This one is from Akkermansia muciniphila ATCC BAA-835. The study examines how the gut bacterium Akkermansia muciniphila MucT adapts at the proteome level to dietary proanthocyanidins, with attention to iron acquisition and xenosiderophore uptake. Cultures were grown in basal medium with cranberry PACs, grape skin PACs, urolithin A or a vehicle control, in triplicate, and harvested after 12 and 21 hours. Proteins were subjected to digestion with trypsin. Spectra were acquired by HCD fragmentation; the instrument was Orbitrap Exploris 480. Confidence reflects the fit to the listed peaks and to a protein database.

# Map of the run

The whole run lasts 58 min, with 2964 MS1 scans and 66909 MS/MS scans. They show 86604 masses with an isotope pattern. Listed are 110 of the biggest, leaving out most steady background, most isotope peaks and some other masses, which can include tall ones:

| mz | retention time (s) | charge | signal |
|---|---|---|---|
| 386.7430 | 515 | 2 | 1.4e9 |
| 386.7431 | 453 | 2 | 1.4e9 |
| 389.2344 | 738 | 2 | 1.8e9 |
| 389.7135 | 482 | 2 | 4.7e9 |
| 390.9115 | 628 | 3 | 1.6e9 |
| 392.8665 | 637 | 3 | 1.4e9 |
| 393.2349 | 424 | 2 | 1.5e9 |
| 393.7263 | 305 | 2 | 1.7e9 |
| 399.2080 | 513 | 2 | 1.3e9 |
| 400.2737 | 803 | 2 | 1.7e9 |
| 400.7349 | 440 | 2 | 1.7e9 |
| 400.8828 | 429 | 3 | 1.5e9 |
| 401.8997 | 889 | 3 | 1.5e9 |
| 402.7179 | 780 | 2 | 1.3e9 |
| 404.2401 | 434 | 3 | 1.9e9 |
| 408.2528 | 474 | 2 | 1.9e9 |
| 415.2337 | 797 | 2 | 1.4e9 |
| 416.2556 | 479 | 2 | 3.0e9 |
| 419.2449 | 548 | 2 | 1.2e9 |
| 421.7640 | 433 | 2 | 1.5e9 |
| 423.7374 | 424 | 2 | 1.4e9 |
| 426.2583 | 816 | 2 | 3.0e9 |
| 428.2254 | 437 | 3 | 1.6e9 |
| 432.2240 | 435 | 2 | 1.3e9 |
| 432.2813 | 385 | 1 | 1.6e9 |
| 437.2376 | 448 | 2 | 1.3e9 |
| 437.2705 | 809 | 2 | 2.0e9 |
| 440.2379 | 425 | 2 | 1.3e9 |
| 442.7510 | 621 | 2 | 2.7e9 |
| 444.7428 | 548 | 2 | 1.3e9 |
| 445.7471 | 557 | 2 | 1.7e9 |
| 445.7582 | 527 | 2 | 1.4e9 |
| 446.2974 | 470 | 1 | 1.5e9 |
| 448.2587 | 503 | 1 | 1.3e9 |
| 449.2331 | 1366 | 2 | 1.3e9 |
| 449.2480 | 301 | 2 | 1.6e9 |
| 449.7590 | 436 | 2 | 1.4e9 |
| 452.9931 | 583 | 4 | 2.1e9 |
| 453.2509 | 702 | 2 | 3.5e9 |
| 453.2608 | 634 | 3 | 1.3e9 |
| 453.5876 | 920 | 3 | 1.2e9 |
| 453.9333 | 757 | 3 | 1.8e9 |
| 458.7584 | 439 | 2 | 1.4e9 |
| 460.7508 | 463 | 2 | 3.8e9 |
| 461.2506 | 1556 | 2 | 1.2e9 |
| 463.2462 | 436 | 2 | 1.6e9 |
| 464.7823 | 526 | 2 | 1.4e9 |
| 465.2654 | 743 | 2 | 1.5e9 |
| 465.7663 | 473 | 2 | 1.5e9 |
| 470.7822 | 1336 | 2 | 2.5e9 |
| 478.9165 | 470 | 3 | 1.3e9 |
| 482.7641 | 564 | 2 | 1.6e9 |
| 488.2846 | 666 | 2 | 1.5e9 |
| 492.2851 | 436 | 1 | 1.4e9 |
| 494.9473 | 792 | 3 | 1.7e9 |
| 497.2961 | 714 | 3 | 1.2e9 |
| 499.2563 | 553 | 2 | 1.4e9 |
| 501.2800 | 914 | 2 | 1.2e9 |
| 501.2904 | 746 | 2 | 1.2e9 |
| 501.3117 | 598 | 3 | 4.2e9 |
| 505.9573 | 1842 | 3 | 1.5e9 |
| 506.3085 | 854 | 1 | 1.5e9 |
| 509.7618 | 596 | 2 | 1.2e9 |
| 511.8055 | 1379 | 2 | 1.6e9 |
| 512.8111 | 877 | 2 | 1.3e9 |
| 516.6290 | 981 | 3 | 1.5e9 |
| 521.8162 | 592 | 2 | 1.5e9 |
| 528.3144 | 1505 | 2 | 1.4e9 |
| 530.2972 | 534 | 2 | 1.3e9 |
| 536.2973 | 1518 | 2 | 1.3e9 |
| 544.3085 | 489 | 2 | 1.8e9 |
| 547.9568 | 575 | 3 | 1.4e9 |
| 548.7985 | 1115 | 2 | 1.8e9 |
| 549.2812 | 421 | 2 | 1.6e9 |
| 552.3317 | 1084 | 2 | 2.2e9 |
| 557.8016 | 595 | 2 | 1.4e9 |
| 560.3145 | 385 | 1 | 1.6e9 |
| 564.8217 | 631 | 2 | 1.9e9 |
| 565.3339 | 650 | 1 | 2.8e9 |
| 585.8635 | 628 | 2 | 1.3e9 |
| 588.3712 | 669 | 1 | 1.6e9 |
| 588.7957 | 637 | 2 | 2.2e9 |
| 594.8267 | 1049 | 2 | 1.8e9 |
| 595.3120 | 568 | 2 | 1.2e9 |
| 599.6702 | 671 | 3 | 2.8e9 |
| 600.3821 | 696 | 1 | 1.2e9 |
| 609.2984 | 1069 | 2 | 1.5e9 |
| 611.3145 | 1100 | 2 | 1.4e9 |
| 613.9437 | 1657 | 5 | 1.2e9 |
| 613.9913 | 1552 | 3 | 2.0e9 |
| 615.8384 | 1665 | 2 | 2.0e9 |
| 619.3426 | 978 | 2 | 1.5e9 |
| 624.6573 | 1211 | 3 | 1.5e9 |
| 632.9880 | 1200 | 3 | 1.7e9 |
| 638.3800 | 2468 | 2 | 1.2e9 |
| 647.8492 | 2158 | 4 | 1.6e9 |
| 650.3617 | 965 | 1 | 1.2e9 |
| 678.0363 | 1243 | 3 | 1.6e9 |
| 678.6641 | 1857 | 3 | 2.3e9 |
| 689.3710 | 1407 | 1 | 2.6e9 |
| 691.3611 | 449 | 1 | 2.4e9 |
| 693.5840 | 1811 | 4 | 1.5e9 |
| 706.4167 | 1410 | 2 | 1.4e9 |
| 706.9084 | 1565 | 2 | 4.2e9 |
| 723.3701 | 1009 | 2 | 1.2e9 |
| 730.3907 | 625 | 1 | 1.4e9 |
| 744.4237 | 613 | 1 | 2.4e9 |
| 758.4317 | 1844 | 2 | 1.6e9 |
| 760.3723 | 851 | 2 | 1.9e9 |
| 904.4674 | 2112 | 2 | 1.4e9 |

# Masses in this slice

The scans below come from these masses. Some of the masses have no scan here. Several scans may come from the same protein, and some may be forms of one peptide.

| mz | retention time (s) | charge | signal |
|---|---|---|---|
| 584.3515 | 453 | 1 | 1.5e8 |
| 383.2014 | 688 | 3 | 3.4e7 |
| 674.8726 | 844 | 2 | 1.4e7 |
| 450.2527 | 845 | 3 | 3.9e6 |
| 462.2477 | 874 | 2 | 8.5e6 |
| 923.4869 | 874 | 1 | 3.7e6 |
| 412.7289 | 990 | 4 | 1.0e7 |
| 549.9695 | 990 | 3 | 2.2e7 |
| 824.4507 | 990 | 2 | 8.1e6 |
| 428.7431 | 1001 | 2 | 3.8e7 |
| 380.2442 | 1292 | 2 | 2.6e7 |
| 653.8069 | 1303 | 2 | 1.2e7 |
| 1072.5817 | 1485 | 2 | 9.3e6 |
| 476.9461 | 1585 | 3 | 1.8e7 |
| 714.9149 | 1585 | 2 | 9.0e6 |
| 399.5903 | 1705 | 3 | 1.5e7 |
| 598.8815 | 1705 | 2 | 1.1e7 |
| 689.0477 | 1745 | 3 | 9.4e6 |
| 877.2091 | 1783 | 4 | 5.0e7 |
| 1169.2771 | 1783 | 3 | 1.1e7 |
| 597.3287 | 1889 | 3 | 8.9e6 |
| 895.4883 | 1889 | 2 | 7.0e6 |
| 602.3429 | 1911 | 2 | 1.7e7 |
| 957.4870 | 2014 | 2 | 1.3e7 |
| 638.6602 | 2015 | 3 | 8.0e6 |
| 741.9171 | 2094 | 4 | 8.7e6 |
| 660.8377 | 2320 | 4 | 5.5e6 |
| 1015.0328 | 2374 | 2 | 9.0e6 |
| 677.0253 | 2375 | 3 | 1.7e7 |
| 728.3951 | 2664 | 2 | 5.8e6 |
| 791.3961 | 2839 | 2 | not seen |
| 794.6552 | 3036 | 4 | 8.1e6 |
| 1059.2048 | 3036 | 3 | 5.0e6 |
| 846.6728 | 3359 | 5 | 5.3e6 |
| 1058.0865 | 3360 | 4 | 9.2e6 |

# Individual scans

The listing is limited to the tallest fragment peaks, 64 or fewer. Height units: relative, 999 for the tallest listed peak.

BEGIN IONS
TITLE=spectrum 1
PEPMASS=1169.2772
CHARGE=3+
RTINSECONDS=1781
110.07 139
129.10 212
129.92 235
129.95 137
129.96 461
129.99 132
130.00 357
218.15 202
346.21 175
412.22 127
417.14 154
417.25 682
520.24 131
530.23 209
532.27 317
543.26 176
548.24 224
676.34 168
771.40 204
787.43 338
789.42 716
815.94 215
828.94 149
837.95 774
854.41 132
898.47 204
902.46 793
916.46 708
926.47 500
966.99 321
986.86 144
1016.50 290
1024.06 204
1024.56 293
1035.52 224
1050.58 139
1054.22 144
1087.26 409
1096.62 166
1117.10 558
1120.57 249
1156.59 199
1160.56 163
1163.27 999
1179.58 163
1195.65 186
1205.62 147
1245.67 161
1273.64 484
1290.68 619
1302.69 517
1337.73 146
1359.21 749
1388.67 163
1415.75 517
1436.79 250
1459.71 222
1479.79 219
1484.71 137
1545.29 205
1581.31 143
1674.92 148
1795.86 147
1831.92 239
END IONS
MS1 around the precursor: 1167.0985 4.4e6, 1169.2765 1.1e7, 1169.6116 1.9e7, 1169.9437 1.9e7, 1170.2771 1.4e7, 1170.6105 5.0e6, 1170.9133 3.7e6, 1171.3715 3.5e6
Top hit: MDTSLKLHGLVAAVHTPFKADGSLNPSSVDAQAK
P(correct): 0.99
What each peak is: 218.15 [y2] | 346.21 [y3] | 417.25 [y4] | 532.27 [y5] | 902.46 [y9] | 1016.50 [y10] | 1273.64 [y13] | 1388.67 [y14] | 1459.71 [y15] | 1831.92 [y18] | 916.46 [y18++] | 966.99 [y19++] | 1035.52 [y20++] | 1120.57 [y22++] | 1205.62 [y24++] | 1290.68 [y26++] | 1359.21 [y27++] | 1415.75 [y28++] | 1479.79 [y29++] | 1087.26 [y32+++] | 548.24 [b5] | 676.34 [b6] | 789.42 [b7] | 926.47 [b8] | 1195.65 [b11] | 1337.73 [b13] | 1436.79 [b14] | 787.43 [b15++] | 837.95 [b16++] | 1024.06 [b19++] | 1117.10 [b21++] | 1245.67 [b24++] | 1302.69 [b25++] | 1545.29 [b30++] | 129.10 [y1-H2O] | 417.14 [b4-H2O] | 530.23 [b5-H2O] | 771.40 [b7-H2O] | 828.94 [b16-H2O++] | 1050.58 [b20-H2O++] | 520.24 [a5] | 1163.27 [prec-H2O+++] | 110.07 [H immonium] | 1024.56 [b19++ M+1]

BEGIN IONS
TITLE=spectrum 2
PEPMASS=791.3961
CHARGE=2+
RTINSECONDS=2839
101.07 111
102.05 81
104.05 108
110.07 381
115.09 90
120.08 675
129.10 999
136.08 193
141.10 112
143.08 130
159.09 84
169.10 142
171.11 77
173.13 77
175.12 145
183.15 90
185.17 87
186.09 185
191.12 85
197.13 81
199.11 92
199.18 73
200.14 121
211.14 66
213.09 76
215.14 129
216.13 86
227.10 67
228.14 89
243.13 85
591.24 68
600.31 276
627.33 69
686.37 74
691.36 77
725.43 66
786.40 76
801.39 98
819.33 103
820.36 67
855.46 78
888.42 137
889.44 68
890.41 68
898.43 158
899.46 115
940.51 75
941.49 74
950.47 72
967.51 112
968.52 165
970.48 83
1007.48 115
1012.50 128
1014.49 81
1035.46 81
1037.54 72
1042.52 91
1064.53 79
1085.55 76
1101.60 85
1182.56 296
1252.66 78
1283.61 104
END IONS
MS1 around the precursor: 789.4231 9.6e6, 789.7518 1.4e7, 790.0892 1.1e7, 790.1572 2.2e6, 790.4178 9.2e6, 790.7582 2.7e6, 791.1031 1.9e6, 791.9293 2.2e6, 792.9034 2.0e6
Top hit: GQITPDDFCIFLGR
P(correct): 0.90
What each peak is: 175.12 [y1] | 855.46 [y7] | 970.48 [y8] | 1182.56 [y10] | 1283.61 [y11] | 186.09 [b2] | 691.36 [y6-NH3] | 101.07 [Q immonium] | 120.08 [F immonium]

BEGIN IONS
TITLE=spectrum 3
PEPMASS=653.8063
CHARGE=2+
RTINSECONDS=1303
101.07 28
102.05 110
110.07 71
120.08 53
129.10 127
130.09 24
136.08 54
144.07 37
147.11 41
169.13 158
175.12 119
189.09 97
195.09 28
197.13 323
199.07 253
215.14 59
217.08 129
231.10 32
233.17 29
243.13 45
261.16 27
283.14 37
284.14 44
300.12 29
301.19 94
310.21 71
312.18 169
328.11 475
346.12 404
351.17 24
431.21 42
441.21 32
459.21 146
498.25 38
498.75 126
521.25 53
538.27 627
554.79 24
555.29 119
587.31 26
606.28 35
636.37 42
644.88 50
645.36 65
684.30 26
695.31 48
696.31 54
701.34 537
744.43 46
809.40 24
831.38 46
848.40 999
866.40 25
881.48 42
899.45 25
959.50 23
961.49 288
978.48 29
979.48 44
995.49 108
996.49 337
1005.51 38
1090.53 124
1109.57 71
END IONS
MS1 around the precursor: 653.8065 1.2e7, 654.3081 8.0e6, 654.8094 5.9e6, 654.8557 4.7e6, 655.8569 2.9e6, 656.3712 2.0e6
Top hit: DTEIFYPEHR
P(correct): 0.99
What each peak is: 175.12 [y1] | 312.18 [y2] | 538.27 [y4] | 701.34 [y5] | 351.17 [y5++] | 848.40 [y6] | 961.49 [y7] | 1090.53 [y8] | 217.08 [b2] | 346.12 [b3] | 459.21 [b4] | 606.28 [b5] | 521.25 [y4-NH3] | 684.30 [y5-NH3] | 831.38 [y6-NH3] | 199.07 [b2-H2O] | 328.11 [b3-H2O] | 189.09 [a2] | 431.21 [a4] | 215.14 [internal EI-CO] | 231.10 [internal TE] | 233.17 [internal IF-CO] | 243.13 [internal EI] | 261.16 [internal IF] | 102.05 [E immonium] | 110.07 [H immonium] | 120.08 [F immonium] | 136.08 [Y immonium]

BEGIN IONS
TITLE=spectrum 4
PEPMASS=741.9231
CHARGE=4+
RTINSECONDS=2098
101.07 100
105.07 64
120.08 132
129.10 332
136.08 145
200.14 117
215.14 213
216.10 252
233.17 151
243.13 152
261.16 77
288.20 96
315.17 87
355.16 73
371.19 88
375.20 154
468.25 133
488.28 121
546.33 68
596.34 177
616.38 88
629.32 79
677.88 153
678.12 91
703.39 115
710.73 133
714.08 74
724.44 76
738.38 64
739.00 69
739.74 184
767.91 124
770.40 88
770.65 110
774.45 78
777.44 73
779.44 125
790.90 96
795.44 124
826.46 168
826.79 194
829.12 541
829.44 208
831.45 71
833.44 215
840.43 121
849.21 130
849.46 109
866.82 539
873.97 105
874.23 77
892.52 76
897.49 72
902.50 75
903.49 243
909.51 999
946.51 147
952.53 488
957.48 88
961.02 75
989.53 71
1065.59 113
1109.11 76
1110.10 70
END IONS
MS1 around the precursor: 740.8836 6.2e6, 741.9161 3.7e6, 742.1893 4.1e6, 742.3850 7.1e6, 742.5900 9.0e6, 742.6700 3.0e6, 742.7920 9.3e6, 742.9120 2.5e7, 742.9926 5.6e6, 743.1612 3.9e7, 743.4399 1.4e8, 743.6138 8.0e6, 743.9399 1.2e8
Top hit: FLNIFISPIGSKNQGHLVLIRDETPR
P(correct): 0.90
What each peak is: 703.39 [y12++] | 1065.59 [y19++] | 710.73 [y19+++] | 1109.11 [y20++] | 739.74 [y20+++] | 777.44 [y21+++] | 826.46 [y22+++] | 261.16 [b2] | 375.20 [b3] | 488.28 [b4] | 233.17 [a2] | 101.07 [Q immonium] | 120.08 [F immonium]

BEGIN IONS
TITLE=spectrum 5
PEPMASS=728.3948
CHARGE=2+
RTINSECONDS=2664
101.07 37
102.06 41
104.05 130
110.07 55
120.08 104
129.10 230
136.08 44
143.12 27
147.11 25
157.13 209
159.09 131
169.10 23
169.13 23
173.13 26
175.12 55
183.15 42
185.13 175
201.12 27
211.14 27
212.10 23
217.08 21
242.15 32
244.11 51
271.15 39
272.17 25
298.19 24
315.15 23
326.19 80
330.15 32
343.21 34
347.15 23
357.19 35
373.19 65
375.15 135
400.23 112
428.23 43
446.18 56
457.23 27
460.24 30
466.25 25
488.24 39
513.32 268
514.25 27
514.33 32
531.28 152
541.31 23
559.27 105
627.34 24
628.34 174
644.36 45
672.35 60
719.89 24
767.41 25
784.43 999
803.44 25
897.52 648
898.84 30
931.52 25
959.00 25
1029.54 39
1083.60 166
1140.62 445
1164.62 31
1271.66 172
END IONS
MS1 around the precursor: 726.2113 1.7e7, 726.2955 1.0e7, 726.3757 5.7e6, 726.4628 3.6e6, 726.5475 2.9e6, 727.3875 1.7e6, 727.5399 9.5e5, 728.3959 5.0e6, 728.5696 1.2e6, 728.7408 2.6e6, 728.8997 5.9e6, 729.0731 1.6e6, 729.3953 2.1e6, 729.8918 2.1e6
Top hit: ALMGWLGVDLGPAR
P(correct): 0.99
What each peak is: 175.12 [y1] | 343.21 [y3] | 400.23 [y4] | 513.32 [y5] | 628.34 [y6] | 784.43 [y8] | 897.52 [y9] | 1083.60 [y10] | 1140.62 [y11] | 1271.66 [y12] | 185.13 [b2] | 373.19 [b4] | 559.27 [b5] | 672.35 [b6] | 326.19 [y3-NH3] | 157.13 [a2] | 531.28 [a5] | 644.36 [a6] | 169.10 [internal PA] | 244.11 [internal GW] | 357.19 [internal GWL] | 375.15 [internal MGW] | 488.24 [internal LMGW] | 104.05 [M immonium] | 159.09 [W immonium]

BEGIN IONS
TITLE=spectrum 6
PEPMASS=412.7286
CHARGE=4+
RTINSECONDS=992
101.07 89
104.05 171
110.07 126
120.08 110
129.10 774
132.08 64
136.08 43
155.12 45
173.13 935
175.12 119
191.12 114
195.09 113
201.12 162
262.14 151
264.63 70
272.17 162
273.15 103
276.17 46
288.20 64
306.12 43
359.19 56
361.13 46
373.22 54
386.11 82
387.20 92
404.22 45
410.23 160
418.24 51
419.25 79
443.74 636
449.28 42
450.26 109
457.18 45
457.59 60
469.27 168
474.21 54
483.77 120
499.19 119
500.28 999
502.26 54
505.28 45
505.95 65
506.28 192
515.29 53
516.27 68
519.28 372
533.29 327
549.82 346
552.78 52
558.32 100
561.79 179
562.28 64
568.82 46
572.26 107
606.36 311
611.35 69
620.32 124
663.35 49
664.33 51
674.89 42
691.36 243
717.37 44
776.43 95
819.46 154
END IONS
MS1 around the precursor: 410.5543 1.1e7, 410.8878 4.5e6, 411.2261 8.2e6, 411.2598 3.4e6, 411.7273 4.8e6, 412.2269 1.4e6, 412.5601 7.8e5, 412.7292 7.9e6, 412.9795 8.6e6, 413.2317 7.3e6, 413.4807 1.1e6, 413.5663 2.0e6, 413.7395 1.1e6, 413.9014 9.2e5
Top hit: NQGHLVLIRDETPR
P(correct): 0.99
What each peak is: 175.12 [y1] | 272.17 [y2] | 373.22 [y3] | 502.26 [y4] | 387.20 [y6++] | 443.74 [y7++] | 500.28 [y8++] | 549.82 [y9++] | 606.36 [y10++] | 674.89 [y11++] | 450.26 [y11+++] | 469.27 [y12+++] | 101.07 [Q immonium] | 110.07 [H immonium]

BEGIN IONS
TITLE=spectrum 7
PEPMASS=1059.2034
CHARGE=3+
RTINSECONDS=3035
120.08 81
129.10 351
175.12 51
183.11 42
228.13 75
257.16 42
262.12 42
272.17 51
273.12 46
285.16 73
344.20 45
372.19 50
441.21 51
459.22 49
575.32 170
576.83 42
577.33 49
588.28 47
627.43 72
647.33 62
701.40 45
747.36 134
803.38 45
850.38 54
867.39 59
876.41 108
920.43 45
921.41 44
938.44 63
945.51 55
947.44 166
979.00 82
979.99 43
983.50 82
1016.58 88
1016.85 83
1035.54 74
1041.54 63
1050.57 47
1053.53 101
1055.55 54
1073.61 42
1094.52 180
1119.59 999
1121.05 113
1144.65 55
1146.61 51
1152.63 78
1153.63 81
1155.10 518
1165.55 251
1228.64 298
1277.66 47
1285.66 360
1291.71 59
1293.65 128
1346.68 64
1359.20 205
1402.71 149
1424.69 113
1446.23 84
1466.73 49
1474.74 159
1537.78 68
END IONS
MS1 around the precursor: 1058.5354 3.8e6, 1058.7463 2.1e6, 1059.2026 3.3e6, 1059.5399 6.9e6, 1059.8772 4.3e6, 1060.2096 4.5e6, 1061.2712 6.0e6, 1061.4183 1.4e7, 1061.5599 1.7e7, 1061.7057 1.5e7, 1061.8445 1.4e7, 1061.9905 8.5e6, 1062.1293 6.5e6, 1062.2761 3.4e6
Top hit: GAVGSSFNFAPALYQKLMKAFAEGDVETAR
P(correct): 0.99
What each peak is: 175.12 [y1] | 575.32 [y5] | 747.36 [y7] | 876.41 [y8] | 947.44 [y9] | 1094.52 [y10] | 1165.55 [y11] | 1293.65 [y12] | 647.33 [y12++] | 1424.69 [y13] | 1537.78 [y14] | 979.00 [y17++] | 1035.54 [y18++] | 1119.59 [y20++] | 1155.10 [y21++] | 1228.64 [y22++] | 1285.66 [y23++] | 1359.20 [y24++] | 1402.71 [y25++] | 1446.23 [y26++] | 1474.74 [y27++] | 983.50 [y27+++] | 228.13 [b3] | 285.16 [b4] | 372.19 [b5] | 459.22 [b6] | 867.39 [b9] | 938.44 [b10] | 1041.54 [b20++] | 441.21 [b6-H2O] | 588.28 [b7-H2O] | 850.38 [b9-NH3] | 920.43 [b10-H2O] | 921.41 [b10-NH3] | 257.16 [a4] | 344.20 [a5] | 1053.53 [prec-NH3+++] | 262.12 [internal FN] | 701.40 [internal PALYQK] | 120.08 [F immonium]

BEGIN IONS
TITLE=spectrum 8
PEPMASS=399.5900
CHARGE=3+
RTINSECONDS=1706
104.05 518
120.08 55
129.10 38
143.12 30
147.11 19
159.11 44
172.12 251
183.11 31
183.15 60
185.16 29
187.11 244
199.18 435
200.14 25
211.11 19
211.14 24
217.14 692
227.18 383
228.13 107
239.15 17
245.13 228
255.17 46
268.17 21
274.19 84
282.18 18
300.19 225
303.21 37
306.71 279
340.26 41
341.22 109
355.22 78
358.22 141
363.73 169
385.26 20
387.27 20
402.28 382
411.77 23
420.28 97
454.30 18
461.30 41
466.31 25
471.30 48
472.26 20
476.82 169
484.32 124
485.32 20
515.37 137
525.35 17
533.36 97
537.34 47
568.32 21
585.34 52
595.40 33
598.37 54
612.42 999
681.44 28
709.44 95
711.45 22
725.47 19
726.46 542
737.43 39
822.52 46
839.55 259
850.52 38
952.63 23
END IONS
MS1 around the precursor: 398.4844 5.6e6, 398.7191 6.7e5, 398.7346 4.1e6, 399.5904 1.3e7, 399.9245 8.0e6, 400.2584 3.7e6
Top hit: MLLLNPIVRK
P(correct): 0.99
What each peak is: 147.11 [y1] | 303.21 [y2] | 402.28 [y3] | 515.37 [y4] | 612.42 [y5] | 306.71 [y5++] | 726.46 [y6] | 363.73 [y6++] | 839.55 [y7] | 420.28 [y7++] | 952.63 [y8] | 476.82 [y8++] | 533.36 [y9++] | 245.13 [b2] | 358.22 [b3] | 471.30 [b4] | 585.34 [b5] | 129.10 [y1-H2O] | 385.26 [y3-NH3] | 595.40 [y5-NH3] | 709.44 [y6-NH3] | 355.22 [y6-NH3++] | 822.52 [y7-NH3] | 411.77 [y7-NH3++] | 568.32 [b5-NH3] | 217.14 [a2] | 183.15 [internal PI-CO] | 199.18 [internal LL-CO] | 200.14 [internal LN-CO] | 211.14 [internal PI] | 227.18 [internal LL] | 228.13 [internal LN] | 340.26 [internal LLL] | 341.22 [internal LLN] | 454.30 [internal LLLN] | 466.31 [internal PIVR] | 104.05 [M immonium]

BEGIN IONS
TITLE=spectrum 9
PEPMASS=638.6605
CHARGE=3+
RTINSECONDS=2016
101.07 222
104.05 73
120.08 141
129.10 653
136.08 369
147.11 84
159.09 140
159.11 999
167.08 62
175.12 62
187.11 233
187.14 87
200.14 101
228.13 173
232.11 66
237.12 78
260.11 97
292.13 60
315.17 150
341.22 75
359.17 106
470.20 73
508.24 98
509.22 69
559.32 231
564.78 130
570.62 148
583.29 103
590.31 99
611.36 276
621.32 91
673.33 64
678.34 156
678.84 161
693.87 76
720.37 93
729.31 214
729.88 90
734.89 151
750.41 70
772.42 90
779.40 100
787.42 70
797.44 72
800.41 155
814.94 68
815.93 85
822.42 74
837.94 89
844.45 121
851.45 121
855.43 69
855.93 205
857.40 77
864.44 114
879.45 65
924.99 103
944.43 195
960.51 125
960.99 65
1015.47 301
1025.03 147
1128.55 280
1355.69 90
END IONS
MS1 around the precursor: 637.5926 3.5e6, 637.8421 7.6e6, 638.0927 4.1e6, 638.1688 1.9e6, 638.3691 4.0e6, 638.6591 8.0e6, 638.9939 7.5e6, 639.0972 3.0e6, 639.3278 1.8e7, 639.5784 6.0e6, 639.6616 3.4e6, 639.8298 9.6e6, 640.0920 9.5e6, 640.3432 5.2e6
Top hit: SVQMINILASKGYMGCAK
P(correct): 0.99
What each peak is: 147.11 [y1] | 509.22 [y5] | 729.31 [y7] | 857.40 [y8] | 944.43 [y9] | 1015.47 [y10] | 508.24 [y10++] | 1128.55 [y11] | 564.78 [y11++] | 621.32 [y12++] | 1355.69 [y13] | 678.34 [y13++] | 734.89 [y14++] | 800.41 [y15++] | 864.44 [y16++] | 187.11 [b2] | 315.17 [b3] | 673.33 [b6] | 129.10 [y1-H2O] | 200.14 [y2-H2O] | 855.43 [y16-H2O++] | 855.93 [y16-NH3++] | 159.11 [a2] | 228.13 [internal VQ] | 232.11 [internal QM-CO] | 260.11 [internal QM] | 341.22 [internal INI] | 359.17 [internal VQM] | 101.07 [Q immonium] | 104.05 [M immonium] | 136.08 [Y immonium] | 678.84 [y13++ M+1]

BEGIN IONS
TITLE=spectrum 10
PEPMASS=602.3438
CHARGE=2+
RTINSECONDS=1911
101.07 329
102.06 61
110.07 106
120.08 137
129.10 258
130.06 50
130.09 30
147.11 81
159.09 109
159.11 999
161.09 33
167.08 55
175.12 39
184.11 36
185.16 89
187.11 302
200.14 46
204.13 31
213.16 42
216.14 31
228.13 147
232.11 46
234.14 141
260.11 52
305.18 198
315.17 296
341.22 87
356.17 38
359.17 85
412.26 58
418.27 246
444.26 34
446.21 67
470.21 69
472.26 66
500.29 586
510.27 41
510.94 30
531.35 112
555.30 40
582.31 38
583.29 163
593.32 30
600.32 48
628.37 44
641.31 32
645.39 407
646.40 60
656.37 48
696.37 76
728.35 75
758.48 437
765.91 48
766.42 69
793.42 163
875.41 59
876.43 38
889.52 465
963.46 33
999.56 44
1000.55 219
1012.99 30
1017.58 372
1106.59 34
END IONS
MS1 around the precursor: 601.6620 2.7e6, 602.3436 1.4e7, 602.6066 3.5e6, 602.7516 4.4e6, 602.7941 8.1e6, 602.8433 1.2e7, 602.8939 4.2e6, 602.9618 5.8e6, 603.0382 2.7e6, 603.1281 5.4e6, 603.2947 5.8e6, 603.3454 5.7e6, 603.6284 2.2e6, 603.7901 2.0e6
Relative to scan 9, this peptide measures about 710.29 Da lighter. The peaks in common include scan 9's b2, b3 and y1. Shifted by that mass: scan 9's y9 to 234.14 (y2 here), y10 to 305.18 (y3 here), y11 to 418.27 (y4 here), y13 to 645.39 (y6 here).
Top hit: SVQMINILASK
P(correct): 0.99
What each peak is: 147.11 [y1] | 234.14 [y2] | 305.18 [y3] | 418.27 [y4] | 531.35 [y5] | 645.39 [y6] | 758.48 [y7] | 889.52 [y8] | 1017.58 [y9] | 187.11 [b2] | 315.17 [b3] | 446.21 [b4] | 129.10 [y1-H2O] | 130.09 [y1-NH3] | 216.14 [y2-H2O] | 628.37 [y6-NH3] | 999.56 [y9-H2O] | 1000.55 [y9-NH3] | 500.29 [y9-H2O++] | 159.11 [a2] | 200.14 [internal VQ-CO] | 228.13 [internal VQ] | 232.11 [internal QM-CO] | 260.11 [internal QM] | 341.22 [internal INI] | 359.17 [internal VQM] | 412.26 [internal NILA] | 472.26 [internal VQMI] | 101.07 [Q immonium]

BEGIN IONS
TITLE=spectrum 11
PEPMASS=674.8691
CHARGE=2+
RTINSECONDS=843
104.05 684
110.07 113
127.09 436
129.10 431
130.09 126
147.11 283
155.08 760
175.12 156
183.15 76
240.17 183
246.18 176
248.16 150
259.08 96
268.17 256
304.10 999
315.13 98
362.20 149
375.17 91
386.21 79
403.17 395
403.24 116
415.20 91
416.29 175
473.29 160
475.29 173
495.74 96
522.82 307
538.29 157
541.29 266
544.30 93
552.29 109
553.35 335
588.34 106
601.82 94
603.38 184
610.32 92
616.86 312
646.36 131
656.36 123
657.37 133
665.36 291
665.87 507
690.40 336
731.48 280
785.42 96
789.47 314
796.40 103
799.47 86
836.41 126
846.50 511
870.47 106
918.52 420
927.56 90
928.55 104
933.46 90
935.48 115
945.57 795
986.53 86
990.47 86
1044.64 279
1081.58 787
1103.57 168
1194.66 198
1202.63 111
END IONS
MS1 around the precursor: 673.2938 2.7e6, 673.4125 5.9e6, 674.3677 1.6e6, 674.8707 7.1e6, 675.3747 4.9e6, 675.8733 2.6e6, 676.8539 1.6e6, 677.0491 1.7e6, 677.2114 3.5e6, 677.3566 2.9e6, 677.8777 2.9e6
Top hit: GPIYEVHHGIVK
P(correct): 0.90
What each peak is: 147.11 [y1] | 246.18 [y2] | 416.29 [y4] | 553.35 [y5] | 690.40 [y6] | 789.47 [y7] | 918.52 [y8] | 1081.58 [y9] | 541.29 [y9++] | 1194.66 [y10] | 646.36 [y11++] | 155.08 [b2] | 268.17 [b3] | 796.40 [b7] | 933.46 [b8] | 990.47 [b9] | 495.74 [b9++] | 1103.57 [b10] | 552.29 [b10++] | 1202.63 [b11] | 601.82 [b11++] | 129.10 [y1-H2O] | 130.09 [y1-NH3] | 127.09 [a2] | 240.17 [a3] | 665.87 [prec-H2O++] | 110.07 [H immonium]

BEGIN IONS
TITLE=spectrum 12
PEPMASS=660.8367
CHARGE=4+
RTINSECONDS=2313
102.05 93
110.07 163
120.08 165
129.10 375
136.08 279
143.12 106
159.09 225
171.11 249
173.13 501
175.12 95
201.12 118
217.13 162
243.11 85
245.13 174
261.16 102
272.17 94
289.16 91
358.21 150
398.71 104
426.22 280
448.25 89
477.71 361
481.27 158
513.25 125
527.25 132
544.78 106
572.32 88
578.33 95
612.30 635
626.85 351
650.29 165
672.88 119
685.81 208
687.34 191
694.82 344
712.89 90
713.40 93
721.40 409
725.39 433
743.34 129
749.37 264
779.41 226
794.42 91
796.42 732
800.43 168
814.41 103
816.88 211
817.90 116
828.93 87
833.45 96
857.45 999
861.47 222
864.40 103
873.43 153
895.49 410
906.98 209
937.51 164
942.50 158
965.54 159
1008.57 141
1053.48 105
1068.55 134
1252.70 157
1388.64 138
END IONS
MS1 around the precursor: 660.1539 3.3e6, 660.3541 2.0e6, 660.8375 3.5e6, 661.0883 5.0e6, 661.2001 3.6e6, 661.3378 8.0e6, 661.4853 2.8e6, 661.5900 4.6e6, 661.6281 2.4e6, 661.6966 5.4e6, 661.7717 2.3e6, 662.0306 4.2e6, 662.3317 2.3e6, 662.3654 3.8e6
Top hit: SIKEEHDDVYTAPFLVALWHNR
P(correct): 0.99
What each peak is: 175.12 [y1] | 289.16 [y2] | 426.22 [y3] | 612.30 [y4] | 725.39 [y5] | 796.42 [y6] | 398.71 [y6++] | 895.49 [y7] | 448.25 [y7++] | 1008.57 [y8] | 1252.70 [y10] | 626.85 [y10++] | 712.89 [y12++] | 201.12 [b2] | 477.71 [b8++] | 1053.48 [b9] | 527.25 [b9++] | 1388.64 [b12] | 694.82 [b12++] | 743.34 [b13++] | 816.88 [b14++] | 873.43 [b15++] | 650.29 [b11-H2O++] | 685.81 [b12-H2O++] | 173.13 [a2] | 143.12 [internal VA-CO] | 171.11 [internal VA] | 217.13 [internal PF-CO] | 245.13 [internal PF] | 261.16 [internal FL] | 358.21 [internal PFL] | 102.05 [E immonium] | 110.07 [H immonium] | 120.08 [F immonium] | 136.08 [Y immonium] | 159.09 [W immonium] | 713.40 [y12++ M+1]
Likely co-fragmented peptide: RGIEIGPVDMLIDSNVPR (3+, m/z 661.03): 272.17 [y2] | 687.34 [y6] | 800.43 [y7] | 937.51 [b9] | 1068.55 [b10]

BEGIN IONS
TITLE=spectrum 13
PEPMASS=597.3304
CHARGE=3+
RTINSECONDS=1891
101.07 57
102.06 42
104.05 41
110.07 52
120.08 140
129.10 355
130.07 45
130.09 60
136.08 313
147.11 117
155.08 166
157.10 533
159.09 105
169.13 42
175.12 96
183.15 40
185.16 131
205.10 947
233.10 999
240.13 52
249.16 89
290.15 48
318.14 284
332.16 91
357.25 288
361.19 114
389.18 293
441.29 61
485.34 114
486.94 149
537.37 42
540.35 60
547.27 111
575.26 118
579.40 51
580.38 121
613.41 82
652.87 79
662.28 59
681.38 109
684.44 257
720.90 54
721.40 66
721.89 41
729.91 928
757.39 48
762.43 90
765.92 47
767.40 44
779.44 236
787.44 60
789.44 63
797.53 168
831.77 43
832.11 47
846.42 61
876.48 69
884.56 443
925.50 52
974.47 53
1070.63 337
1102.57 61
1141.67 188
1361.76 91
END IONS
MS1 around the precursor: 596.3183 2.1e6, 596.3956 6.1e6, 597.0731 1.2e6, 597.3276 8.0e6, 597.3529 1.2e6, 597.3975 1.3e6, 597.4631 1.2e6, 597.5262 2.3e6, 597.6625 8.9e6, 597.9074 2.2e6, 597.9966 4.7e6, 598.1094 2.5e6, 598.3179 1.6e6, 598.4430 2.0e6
Top hit: TMVPGYAWSLAQKPLK
P(correct): 0.99
What each peak is: 147.11 [y1] | 357.25 [y3] | 485.34 [y4] | 613.41 [y5] | 684.44 [y6] | 797.53 [y7] | 884.56 [y8] | 1070.63 [y9] | 1141.67 [y10] | 652.87 [y11++] | 1361.76 [y12] | 681.38 [y12++] | 729.91 [y13++] | 486.94 [y13+++] | 779.44 [y14++] | 233.10 [b2] | 332.16 [b3] | 129.10 [y1-H2O] | 130.09 [y1-NH3] | 720.90 [y13-H2O++] | 205.10 [a2] | 155.08 [internal PG] | 318.14 [internal PGY] | 389.18 [internal PGYA] | 575.26 [internal PGYAW] | 101.07 [Q immonium] | 104.05 [M immonium] | 136.08 [Y immonium] | 159.09 [W immonium] | 721.40 [y13-H2O++ M+1]

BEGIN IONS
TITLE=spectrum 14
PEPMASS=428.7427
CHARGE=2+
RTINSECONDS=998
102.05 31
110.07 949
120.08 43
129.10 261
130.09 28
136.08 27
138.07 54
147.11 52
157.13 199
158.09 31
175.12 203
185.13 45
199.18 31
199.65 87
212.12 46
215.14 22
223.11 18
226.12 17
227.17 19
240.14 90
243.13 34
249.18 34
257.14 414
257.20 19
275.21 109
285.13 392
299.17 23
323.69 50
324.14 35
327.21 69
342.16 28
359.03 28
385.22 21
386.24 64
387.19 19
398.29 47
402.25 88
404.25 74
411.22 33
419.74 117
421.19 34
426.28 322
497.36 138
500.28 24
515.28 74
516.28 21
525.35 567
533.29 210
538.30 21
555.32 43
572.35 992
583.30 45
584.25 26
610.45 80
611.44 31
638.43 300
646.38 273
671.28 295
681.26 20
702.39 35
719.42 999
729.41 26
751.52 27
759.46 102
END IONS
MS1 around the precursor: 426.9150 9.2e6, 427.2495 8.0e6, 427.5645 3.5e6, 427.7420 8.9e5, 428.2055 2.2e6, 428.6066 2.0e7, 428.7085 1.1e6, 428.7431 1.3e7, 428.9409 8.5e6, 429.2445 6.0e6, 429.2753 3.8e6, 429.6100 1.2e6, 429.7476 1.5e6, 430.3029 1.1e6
Top hit: HFGLGAVR
P(correct): 0.99
What each peak is: 175.12 [y1] | 402.25 [y4] | 572.35 [y6] | 719.42 [y7] | 285.13 [b2] | 342.16 [b3] | 583.30 [b6] | 158.09 [y1-NH3] | 385.22 [y4-NH3] | 555.32 [y6-NH3] | 702.39 [y7-NH3] | 324.14 [b3-H2O] | 257.14 [a2] | 419.74 [prec-H2O++] | 299.17 [internal GLGA] | 110.07 [H immonium] | 120.08 [F immonium]
Likely co-fragmented peptide: ARVVVLLEEKK (3+, m/z 428.61): 147.11 [y1] | 275.21 [y2] | 327.21 [b3] | 404.25 [y3] | 426.28 [b4] | 525.35 [b5] | 533.29 [y4] | 638.43 [b6] | 646.38 [y5] | 751.52 [b7] | 759.46 [y6]

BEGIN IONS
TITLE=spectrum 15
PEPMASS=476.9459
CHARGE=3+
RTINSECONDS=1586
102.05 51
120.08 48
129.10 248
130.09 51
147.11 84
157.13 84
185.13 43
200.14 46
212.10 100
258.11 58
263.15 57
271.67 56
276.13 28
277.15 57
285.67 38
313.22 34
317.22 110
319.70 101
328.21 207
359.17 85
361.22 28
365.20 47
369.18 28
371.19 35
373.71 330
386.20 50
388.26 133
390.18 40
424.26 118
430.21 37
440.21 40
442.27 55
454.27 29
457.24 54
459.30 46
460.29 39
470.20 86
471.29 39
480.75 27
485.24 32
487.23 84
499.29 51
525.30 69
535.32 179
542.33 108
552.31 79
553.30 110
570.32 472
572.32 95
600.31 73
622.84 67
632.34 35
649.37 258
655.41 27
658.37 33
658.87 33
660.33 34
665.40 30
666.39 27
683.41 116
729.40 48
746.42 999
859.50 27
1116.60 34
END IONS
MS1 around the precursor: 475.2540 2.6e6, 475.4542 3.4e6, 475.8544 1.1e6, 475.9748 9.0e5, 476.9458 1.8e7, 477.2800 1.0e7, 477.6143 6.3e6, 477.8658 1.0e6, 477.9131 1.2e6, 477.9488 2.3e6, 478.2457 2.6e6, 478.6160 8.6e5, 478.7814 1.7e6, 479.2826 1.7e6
Top hit: LAKEQIPNFAGIK
P(correct): 0.99
What each peak is: 147.11 [y1] | 317.22 [y3] | 388.26 [y4] | 535.32 [y5] | 649.37 [y6] | 746.42 [y7] | 373.71 [y7++] | 859.50 [y8] | 1116.60 [y10] | 622.84 [y11++] | 658.37 [y12++] | 185.13 [b2] | 313.22 [b3] | 570.32 [b5] | 285.67 [b5++] | 683.41 [b6] | 129.10 [y1-H2O] | 130.09 [y1-NH3] | 632.34 [y6-NH3] | 729.40 [y7-NH3] | 365.20 [y7-NH3++] | 424.26 [b4-H2O] | 552.31 [b5-H2O] | 553.30 [b5-NH3] | 277.15 [b5-NH3++] | 665.40 [b6-H2O] | 666.39 [b6-NH3] | 157.13 [a2] | 542.33 [a5] | 655.41 [a6] | 200.14 [internal AK] | 212.10 [internal PN] | 258.11 [internal EQ] | 276.13 [internal FAG] | 359.17 [internal PNF] | 371.19 [internal EQI] | 386.20 [internal KEQ] | 390.18 [internal NFAG] | 430.21 [internal PNFA] | 457.24 [internal AKEQ] | 487.23 [internal PNFAG] | 499.29 [internal KEQI] | 600.31 [internal PNFAGI] | 102.05 [E immonium] | 120.08 [F immonium] | 658.87 [y12++ M+1]

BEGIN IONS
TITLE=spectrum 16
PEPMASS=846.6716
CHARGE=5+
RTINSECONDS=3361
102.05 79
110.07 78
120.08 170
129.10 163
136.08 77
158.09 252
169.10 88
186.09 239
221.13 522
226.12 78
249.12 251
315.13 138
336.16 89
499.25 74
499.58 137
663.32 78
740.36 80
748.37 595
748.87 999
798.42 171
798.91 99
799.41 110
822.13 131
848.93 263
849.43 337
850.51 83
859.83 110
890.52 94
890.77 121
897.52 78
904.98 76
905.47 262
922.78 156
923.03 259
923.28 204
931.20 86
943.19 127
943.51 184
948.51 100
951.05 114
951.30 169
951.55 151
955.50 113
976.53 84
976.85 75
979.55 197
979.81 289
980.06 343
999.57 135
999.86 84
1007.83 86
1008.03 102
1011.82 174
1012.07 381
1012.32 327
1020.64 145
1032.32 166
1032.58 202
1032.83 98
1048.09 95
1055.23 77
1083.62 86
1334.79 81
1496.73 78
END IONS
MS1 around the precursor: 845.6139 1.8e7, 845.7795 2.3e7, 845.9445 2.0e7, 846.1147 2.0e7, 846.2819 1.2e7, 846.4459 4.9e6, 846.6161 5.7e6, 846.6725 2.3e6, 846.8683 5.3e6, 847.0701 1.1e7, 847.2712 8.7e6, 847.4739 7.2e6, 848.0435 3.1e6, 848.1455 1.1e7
Top hit: NAENLEAERLNALTLLAAGVAHEIGNPLNSIGLHLQLLAR
P(correct): 0.60
Runners-up: NAENIEAERLNALTLLAAGVAHEIGNPLNSIGLHLQLLAR [0.25]
Leucine and isoleucine cannot be told apart here.
What each peak is under the best match: 850.51 [y7] | 1020.64 [y9] | 1334.79 [y12] | 979.55 [y18++] | 1048.09 [y19++] | 1083.62 [y20++] | 822.13 [y24+++] | 859.83 [y25+++] | 897.52 [y26+++] | 931.20 [y27+++] | 186.09 [b2] | 315.13 [b3] | 663.32 [b12++] | 1032.58 [b20++] | 158.09 [a2] | 102.05 [E immonium] | 110.07 [H immonium]

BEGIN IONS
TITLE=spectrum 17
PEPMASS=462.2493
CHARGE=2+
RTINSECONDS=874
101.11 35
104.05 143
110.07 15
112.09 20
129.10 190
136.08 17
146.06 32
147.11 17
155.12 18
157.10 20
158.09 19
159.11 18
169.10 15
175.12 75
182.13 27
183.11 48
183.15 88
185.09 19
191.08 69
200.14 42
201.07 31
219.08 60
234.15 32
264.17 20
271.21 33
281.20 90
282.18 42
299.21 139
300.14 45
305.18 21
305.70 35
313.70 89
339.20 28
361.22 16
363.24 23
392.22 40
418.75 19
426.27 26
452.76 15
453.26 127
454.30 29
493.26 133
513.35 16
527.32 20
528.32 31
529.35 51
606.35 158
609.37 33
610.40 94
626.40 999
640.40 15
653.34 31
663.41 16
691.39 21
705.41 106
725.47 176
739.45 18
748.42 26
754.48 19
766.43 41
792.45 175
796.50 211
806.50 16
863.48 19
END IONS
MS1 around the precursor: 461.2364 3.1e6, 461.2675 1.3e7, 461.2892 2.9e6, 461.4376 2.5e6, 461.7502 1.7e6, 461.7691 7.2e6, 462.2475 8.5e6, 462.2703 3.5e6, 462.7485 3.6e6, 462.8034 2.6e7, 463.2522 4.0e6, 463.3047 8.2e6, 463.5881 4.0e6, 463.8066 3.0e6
Top hit: MSVLTSASK
P(correct): 0.99
What each peak is: 147.11 [y1] | 234.15 [y2] | 305.18 [y3] | 392.22 [y4] | 493.26 [y5] | 606.35 [y6] | 705.41 [y7] | 792.45 [y8] | 219.08 [b2] | 129.10 [y1-H2O] | 201.07 [b2-H2O] | 300.14 [b3-H2O] | 191.08 [a2] | 101.11 [K immonium] | 104.05 [M immonium]
Likely co-fragmented peptide: KAVPGIAIR (2+, m/z 462.80): 175.12 [y1] | 200.14 [b2] | 299.21 [b3] | 529.35 [y5] | 626.40 [y6] | 725.47 [y7] | 796.50 [y8]

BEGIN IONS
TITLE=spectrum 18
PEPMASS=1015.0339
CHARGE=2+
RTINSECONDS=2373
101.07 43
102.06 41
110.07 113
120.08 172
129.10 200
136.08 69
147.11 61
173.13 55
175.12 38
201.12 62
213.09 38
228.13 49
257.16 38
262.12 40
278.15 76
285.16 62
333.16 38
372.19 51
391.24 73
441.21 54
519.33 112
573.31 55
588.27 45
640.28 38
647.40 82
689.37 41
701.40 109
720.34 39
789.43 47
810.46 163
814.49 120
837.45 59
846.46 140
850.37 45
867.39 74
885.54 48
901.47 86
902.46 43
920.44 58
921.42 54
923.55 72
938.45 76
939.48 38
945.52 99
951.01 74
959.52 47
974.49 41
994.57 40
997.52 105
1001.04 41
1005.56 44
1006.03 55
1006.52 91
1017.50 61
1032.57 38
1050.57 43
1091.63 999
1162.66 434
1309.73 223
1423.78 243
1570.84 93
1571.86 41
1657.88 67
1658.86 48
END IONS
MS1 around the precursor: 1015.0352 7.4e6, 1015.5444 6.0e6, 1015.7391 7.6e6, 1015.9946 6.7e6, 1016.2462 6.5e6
Compared with scan 7, this peptide measures about 1146.54 Da lighter. Recurring here: that scan's b3, b4, b5, b9 and b10. Moved by the same mass, divided by the ion's charge: scan 7's y12 to 147.11 (y1 here), y13 to 278.15 (y2 here), y14 to 391.24 (y3 here), y27++ to 901.47 (y16++ here).
Top hit: GAVGSSFNFAPALYQKLMK
P(correct): 0.99
What each peak is: 147.11 [y1] | 278.15 [y2] | 391.24 [y3] | 519.33 [y4] | 647.40 [y5] | 810.46 [y6] | 923.55 [y7] | 994.57 [y8] | 1091.63 [y9] | 1162.66 [y10] | 1309.73 [y11] | 1423.78 [y12] | 1570.84 [y13] | 1657.88 [y14] | 901.47 [y16++] | 951.01 [y17++] | 228.13 [b3] | 285.16 [b4] | 372.19 [b5] | 720.34 [b8] | 867.39 [b9] | 938.45 [b10] | 129.10 [y1-H2O] | 441.21 [b6-H2O] | 588.27 [b7-H2O] | 850.37 [b9-NH3] | 920.44 [b10-H2O] | 921.42 [b10-NH3] | 101.07 [a2] | 257.16 [a4] | 1006.03 [prec-H2O++] | 1006.52 [prec-NH3++] | 262.12 [internal FN] | 333.16 [internal NFA] | 701.40 [internal PALYQK] | 120.08 [F immonium] | 136.08 [Y immonium]

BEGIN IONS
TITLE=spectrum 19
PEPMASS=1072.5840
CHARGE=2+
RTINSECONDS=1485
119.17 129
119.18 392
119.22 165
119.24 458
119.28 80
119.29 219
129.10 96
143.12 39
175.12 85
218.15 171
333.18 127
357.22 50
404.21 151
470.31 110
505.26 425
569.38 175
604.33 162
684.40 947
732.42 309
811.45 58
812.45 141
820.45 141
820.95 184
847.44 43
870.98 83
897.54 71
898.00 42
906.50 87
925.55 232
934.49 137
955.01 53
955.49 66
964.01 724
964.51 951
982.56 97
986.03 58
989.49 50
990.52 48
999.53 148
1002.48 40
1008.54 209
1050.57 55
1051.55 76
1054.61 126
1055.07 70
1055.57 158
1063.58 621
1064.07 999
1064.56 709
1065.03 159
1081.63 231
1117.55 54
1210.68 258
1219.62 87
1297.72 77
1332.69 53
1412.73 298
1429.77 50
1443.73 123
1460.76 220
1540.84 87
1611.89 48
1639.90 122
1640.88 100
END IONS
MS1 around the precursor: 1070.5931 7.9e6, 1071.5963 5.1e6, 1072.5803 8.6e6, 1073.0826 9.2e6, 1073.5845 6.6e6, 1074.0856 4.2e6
Top hit: TRALLEQLQDSGAEISIATK
P(correct): 0.55
What each peak is: 1219.62 [y12] | 1332.69 [y13] | 1460.76 [y14] | 684.40 [b6] | 812.45 [b7] | 925.55 [b8] | 999.53 [b19++] | 129.10 [y1-H2O] | 1443.73 [y14-NH3] | 990.52 [b19-H2O++] | 1063.58 [prec-H2O++] | 1064.07 [prec-NH3++]

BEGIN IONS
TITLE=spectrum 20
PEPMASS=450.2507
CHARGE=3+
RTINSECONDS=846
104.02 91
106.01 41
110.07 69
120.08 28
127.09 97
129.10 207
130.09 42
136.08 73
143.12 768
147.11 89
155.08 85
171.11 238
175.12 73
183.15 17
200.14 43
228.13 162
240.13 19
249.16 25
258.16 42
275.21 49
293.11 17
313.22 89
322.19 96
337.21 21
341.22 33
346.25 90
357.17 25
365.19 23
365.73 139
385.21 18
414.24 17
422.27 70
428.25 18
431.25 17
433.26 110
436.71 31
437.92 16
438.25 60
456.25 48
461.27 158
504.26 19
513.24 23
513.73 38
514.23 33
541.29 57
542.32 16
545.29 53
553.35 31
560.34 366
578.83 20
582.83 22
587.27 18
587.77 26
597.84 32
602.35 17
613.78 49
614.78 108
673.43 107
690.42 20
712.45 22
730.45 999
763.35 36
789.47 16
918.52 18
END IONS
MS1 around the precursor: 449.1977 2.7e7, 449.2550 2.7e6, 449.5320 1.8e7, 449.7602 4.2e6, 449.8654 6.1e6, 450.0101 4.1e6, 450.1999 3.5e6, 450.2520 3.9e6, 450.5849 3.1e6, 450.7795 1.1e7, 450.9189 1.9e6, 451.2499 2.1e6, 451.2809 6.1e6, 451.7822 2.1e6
The same neutral mass as scan 11, at another charge and at about the same time. The peaks in common include scan 11's b2, y1, y5, y7, y8 and y9++.
Top hit: GPIYEVHHGIVK
P(correct): 0.90
What each peak is: 147.11 [y1] | 553.35 [y5] | 789.47 [y7] | 918.52 [y8] | 541.29 [y9++] | 597.84 [y10++] | 155.08 [b2] | 129.10 [y1-H2O] | 130.09 [y1-NH3] | 127.09 [a2] | 110.07 [H immonium] | 136.08 [Y immonium]

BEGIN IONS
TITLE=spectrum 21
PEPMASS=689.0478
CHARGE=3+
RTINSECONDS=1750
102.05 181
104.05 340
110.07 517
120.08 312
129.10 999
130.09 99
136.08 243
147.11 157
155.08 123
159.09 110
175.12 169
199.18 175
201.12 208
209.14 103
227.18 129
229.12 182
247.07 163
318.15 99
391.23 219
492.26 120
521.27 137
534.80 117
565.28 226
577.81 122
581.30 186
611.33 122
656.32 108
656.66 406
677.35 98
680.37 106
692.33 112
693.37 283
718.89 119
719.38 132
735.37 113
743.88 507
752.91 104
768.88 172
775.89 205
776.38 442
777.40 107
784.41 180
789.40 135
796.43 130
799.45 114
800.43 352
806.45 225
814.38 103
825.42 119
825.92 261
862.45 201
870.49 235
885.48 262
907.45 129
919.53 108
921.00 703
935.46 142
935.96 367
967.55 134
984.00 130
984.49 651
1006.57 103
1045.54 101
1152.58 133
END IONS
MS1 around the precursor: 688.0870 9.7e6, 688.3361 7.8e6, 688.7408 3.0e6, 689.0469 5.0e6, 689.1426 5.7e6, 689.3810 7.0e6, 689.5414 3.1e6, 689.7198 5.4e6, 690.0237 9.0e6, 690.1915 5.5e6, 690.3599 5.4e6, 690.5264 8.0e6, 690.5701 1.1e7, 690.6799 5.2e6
Top hit: MDTSLKLHGLVAAVHTPFK
P(correct): 0.90
What each peak is: 147.11 [y1] | 391.23 [y3] | 799.45 [y7] | 870.49 [y8] | 967.55 [y18++] | 247.07 [b2] | 129.10 [y1-H2O] | 130.09 [y1-NH3] | 611.33 [y5-H2O] | 104.05 [M immonium] | 110.07 [H immonium] | 120.08 [F immonium]

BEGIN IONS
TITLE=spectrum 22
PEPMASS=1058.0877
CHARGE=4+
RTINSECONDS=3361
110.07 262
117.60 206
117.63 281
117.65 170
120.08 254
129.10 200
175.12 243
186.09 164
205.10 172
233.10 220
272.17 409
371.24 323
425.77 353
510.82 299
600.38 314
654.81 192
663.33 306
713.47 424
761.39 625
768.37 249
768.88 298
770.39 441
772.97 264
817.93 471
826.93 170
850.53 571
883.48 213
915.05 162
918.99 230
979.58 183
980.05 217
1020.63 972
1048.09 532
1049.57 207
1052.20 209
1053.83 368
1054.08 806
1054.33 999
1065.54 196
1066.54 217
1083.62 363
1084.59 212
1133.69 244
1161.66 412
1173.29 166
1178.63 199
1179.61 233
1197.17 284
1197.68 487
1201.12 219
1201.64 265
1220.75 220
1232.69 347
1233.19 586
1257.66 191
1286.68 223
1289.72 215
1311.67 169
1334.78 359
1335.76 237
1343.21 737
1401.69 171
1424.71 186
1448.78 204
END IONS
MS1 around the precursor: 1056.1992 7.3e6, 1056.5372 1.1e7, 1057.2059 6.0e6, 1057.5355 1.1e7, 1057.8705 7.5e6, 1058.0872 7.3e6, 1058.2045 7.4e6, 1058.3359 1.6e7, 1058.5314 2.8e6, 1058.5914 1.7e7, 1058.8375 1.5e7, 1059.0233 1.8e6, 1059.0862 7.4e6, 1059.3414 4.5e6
Top hit: NAENLEAERLNALTLLAAGVAHEIGNPLNSIGLHLQLLAR
P(correct): 0.70
Runners-up: NAENIEAERLNALTLLAAGVAHEIGNPLNSIGLHLQLLAR [0.30]
Leucine and isoleucine cannot be told apart here.
What each peak is under the best match: 175.12 [y1] | 600.38 [y5] | 713.47 [y6] | 850.53 [y7] | 425.77 [y7++] | 1020.63 [y9] | 510.82 [y9++] | 1220.75 [y11] | 1334.78 [y12] | 772.97 [y14++] | 915.05 [y17++] | 1048.09 [y19++] | 1083.62 [y20++] | 1161.66 [y22++] | 1197.17 [y23++] | 1232.69 [y24++] | 186.09 [b2] | 663.33 [b12++] | 770.39 [b14++] | 826.93 [b15++] | 883.48 [b16++] | 918.99 [b17++] | 1201.12 [b23++] | 1257.66 [b24++] | 1343.21 [b26++] | 654.81 [b12-NH3++] | 761.39 [b14-H2O++] | 817.93 [b15-H2O++] | 1053.83 [prec-NH3++++] | 110.07 [H immonium] | 1054.08 [prec-NH3++++ M+1] | 1054.33 [prec-NH3++++ M+2] | 1197.68 [y23++ M+1] | 1233.19 [y24++ M+1]

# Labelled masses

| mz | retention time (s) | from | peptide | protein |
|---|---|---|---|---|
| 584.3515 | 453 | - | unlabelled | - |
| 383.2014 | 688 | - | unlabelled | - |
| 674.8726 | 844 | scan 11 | GPIYEVHHGIVK | DUF374 domain-containing protein (B2UM16) |
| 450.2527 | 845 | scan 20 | GPIYEVHHGIVK | DUF374 domain-containing protein (B2UM16) |
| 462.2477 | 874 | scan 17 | MSVLTSASK | DUF374 domain-containing protein (B2UM16) |
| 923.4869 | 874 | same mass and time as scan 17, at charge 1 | MSVLTSASK | DUF374 domain-containing protein (B2UM16) |
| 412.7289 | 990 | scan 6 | NQGHLVLIRDETPR | histidine kinase (B2UMU7) |
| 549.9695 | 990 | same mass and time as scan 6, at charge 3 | NQGHLVLIRDETPR | histidine kinase (B2UMU7) |
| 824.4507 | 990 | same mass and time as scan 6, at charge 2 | NQGHLVLIRDETPR | histidine kinase (B2UMU7) |
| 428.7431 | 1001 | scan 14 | HFGLGAVR | DUF374 domain-containing protein (B2UM16) |
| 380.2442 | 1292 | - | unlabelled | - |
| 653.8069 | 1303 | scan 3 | DTEIFYPEHR | histidine kinase (B2UMU7) |
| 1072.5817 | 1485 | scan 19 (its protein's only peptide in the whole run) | TRALLEQLQDSGAEISIATK (uncertain) | Radical SAM mobile pair protein B (A0AAX0WM69), if the peptide is right (rests on one peptide) |
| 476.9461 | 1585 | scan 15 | LAKEQIPNFAGIK | Dihydrodipicolinate synthetase (B2UNP3) |
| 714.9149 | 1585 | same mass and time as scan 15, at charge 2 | LAKEQIPNFAGIK | Dihydrodipicolinate synthetase (B2UNP3) |
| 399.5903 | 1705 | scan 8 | MLLLNPIVRK | DUF374 domain-containing protein (B2UM16) |
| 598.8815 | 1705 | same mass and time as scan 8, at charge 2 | MLLLNPIVRK | DUF374 domain-containing protein (B2UM16) |
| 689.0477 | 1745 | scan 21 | MDTSLKLHGLVAAVHTPFK | Dihydrodipicolinate synthetase (B2UNP3) |
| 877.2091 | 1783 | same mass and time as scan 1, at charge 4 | MDTSLKLHGLVAAVHTPFKADGSLNPSSVDAQAK | Dihydrodipicolinate synthetase (B2UNP3) |
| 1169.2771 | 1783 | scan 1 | MDTSLKLHGLVAAVHTPFKADGSLNPSSVDAQAK | Dihydrodipicolinate synthetase (B2UNP3) |
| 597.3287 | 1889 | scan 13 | TMVPGYAWSLAQKPLK | DUF374 domain-containing protein (B2UM16) |
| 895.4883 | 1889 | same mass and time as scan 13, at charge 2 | TMVPGYAWSLAQKPLK | DUF374 domain-containing protein (B2UM16) |
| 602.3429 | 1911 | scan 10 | SVQMINILASK | Dihydrodipicolinate synthetase (B2UNP3) |
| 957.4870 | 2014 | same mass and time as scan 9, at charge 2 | SVQMINILASKGYMGCAK | Dihydrodipicolinate synthetase (B2UNP3) |
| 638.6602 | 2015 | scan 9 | SVQMINILASKGYMGCAK | Dihydrodipicolinate synthetase (B2UNP3) |
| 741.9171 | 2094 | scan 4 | FLNIFISPIGSKNQGHLVLIRDETPR | histidine kinase (B2UMU7) |
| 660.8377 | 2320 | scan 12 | SIKEEHDDVYTAPFLVALWHNR | DUF374 domain-containing protein (B2UM16) |
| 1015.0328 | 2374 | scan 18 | GAVGSSFNFAPALYQKLMK | Dihydrodipicolinate synthetase (B2UNP3) |
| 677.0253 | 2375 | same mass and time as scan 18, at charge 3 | GAVGSSFNFAPALYQKLMK | Dihydrodipicolinate synthetase (B2UNP3) |
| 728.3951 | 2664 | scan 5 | ALMGWLGVDLGPAR | Dihydrodipicolinate synthetase (B2UNP3) |
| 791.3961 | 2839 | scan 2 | GQITPDDFCIFLGR | histidine kinase (B2UMU7) |
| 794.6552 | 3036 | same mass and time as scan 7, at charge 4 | GAVGSSFNFAPALYQKLMKAFAEGDVETAR | Dihydrodipicolinate synthetase (B2UNP3) |
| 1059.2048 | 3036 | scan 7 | GAVGSSFNFAPALYQKLMKAFAEGDVETAR | Dihydrodipicolinate synthetase (B2UNP3) |
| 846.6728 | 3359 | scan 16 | NAENLEAERLNALTLLAAGVAHEIGNPLNSIGLHLQLLAR (I or L uncertain) | histidine kinase (B2UMU7) |
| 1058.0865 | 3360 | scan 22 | NAENLEAERLNALTLLAAGVAHEIGNPLNSIGLHLQLLAR (I or L uncertain) | histidine kinase (B2UMU7) |

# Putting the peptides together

- Scans 1, 5, 7, 9, 10, 15, 18 and 21: 8 peptides of Dihydrodipicolinate synthetase (Amuc_1946, B2UNP3). These scans cover residues 1-34, 159-171, 210-239 and 245-276 of its 305 residues.
- Scans 2, 3, 4, 6, 16 and 22: 5 peptides of histidine kinase (Amuc_0311, B2UMU7). These scans cover residues 71-84, 101-136 and 140-179 of its 383 residues.
- Scans 8, 11, 12, 13, 14, 17 and 20: 6 peptides of DUF374 domain-containing protein (Amuc_1640, B2UM16). These scans cover residues 1-10, 42-88, 99-106 and 140-151 of its 242 residues.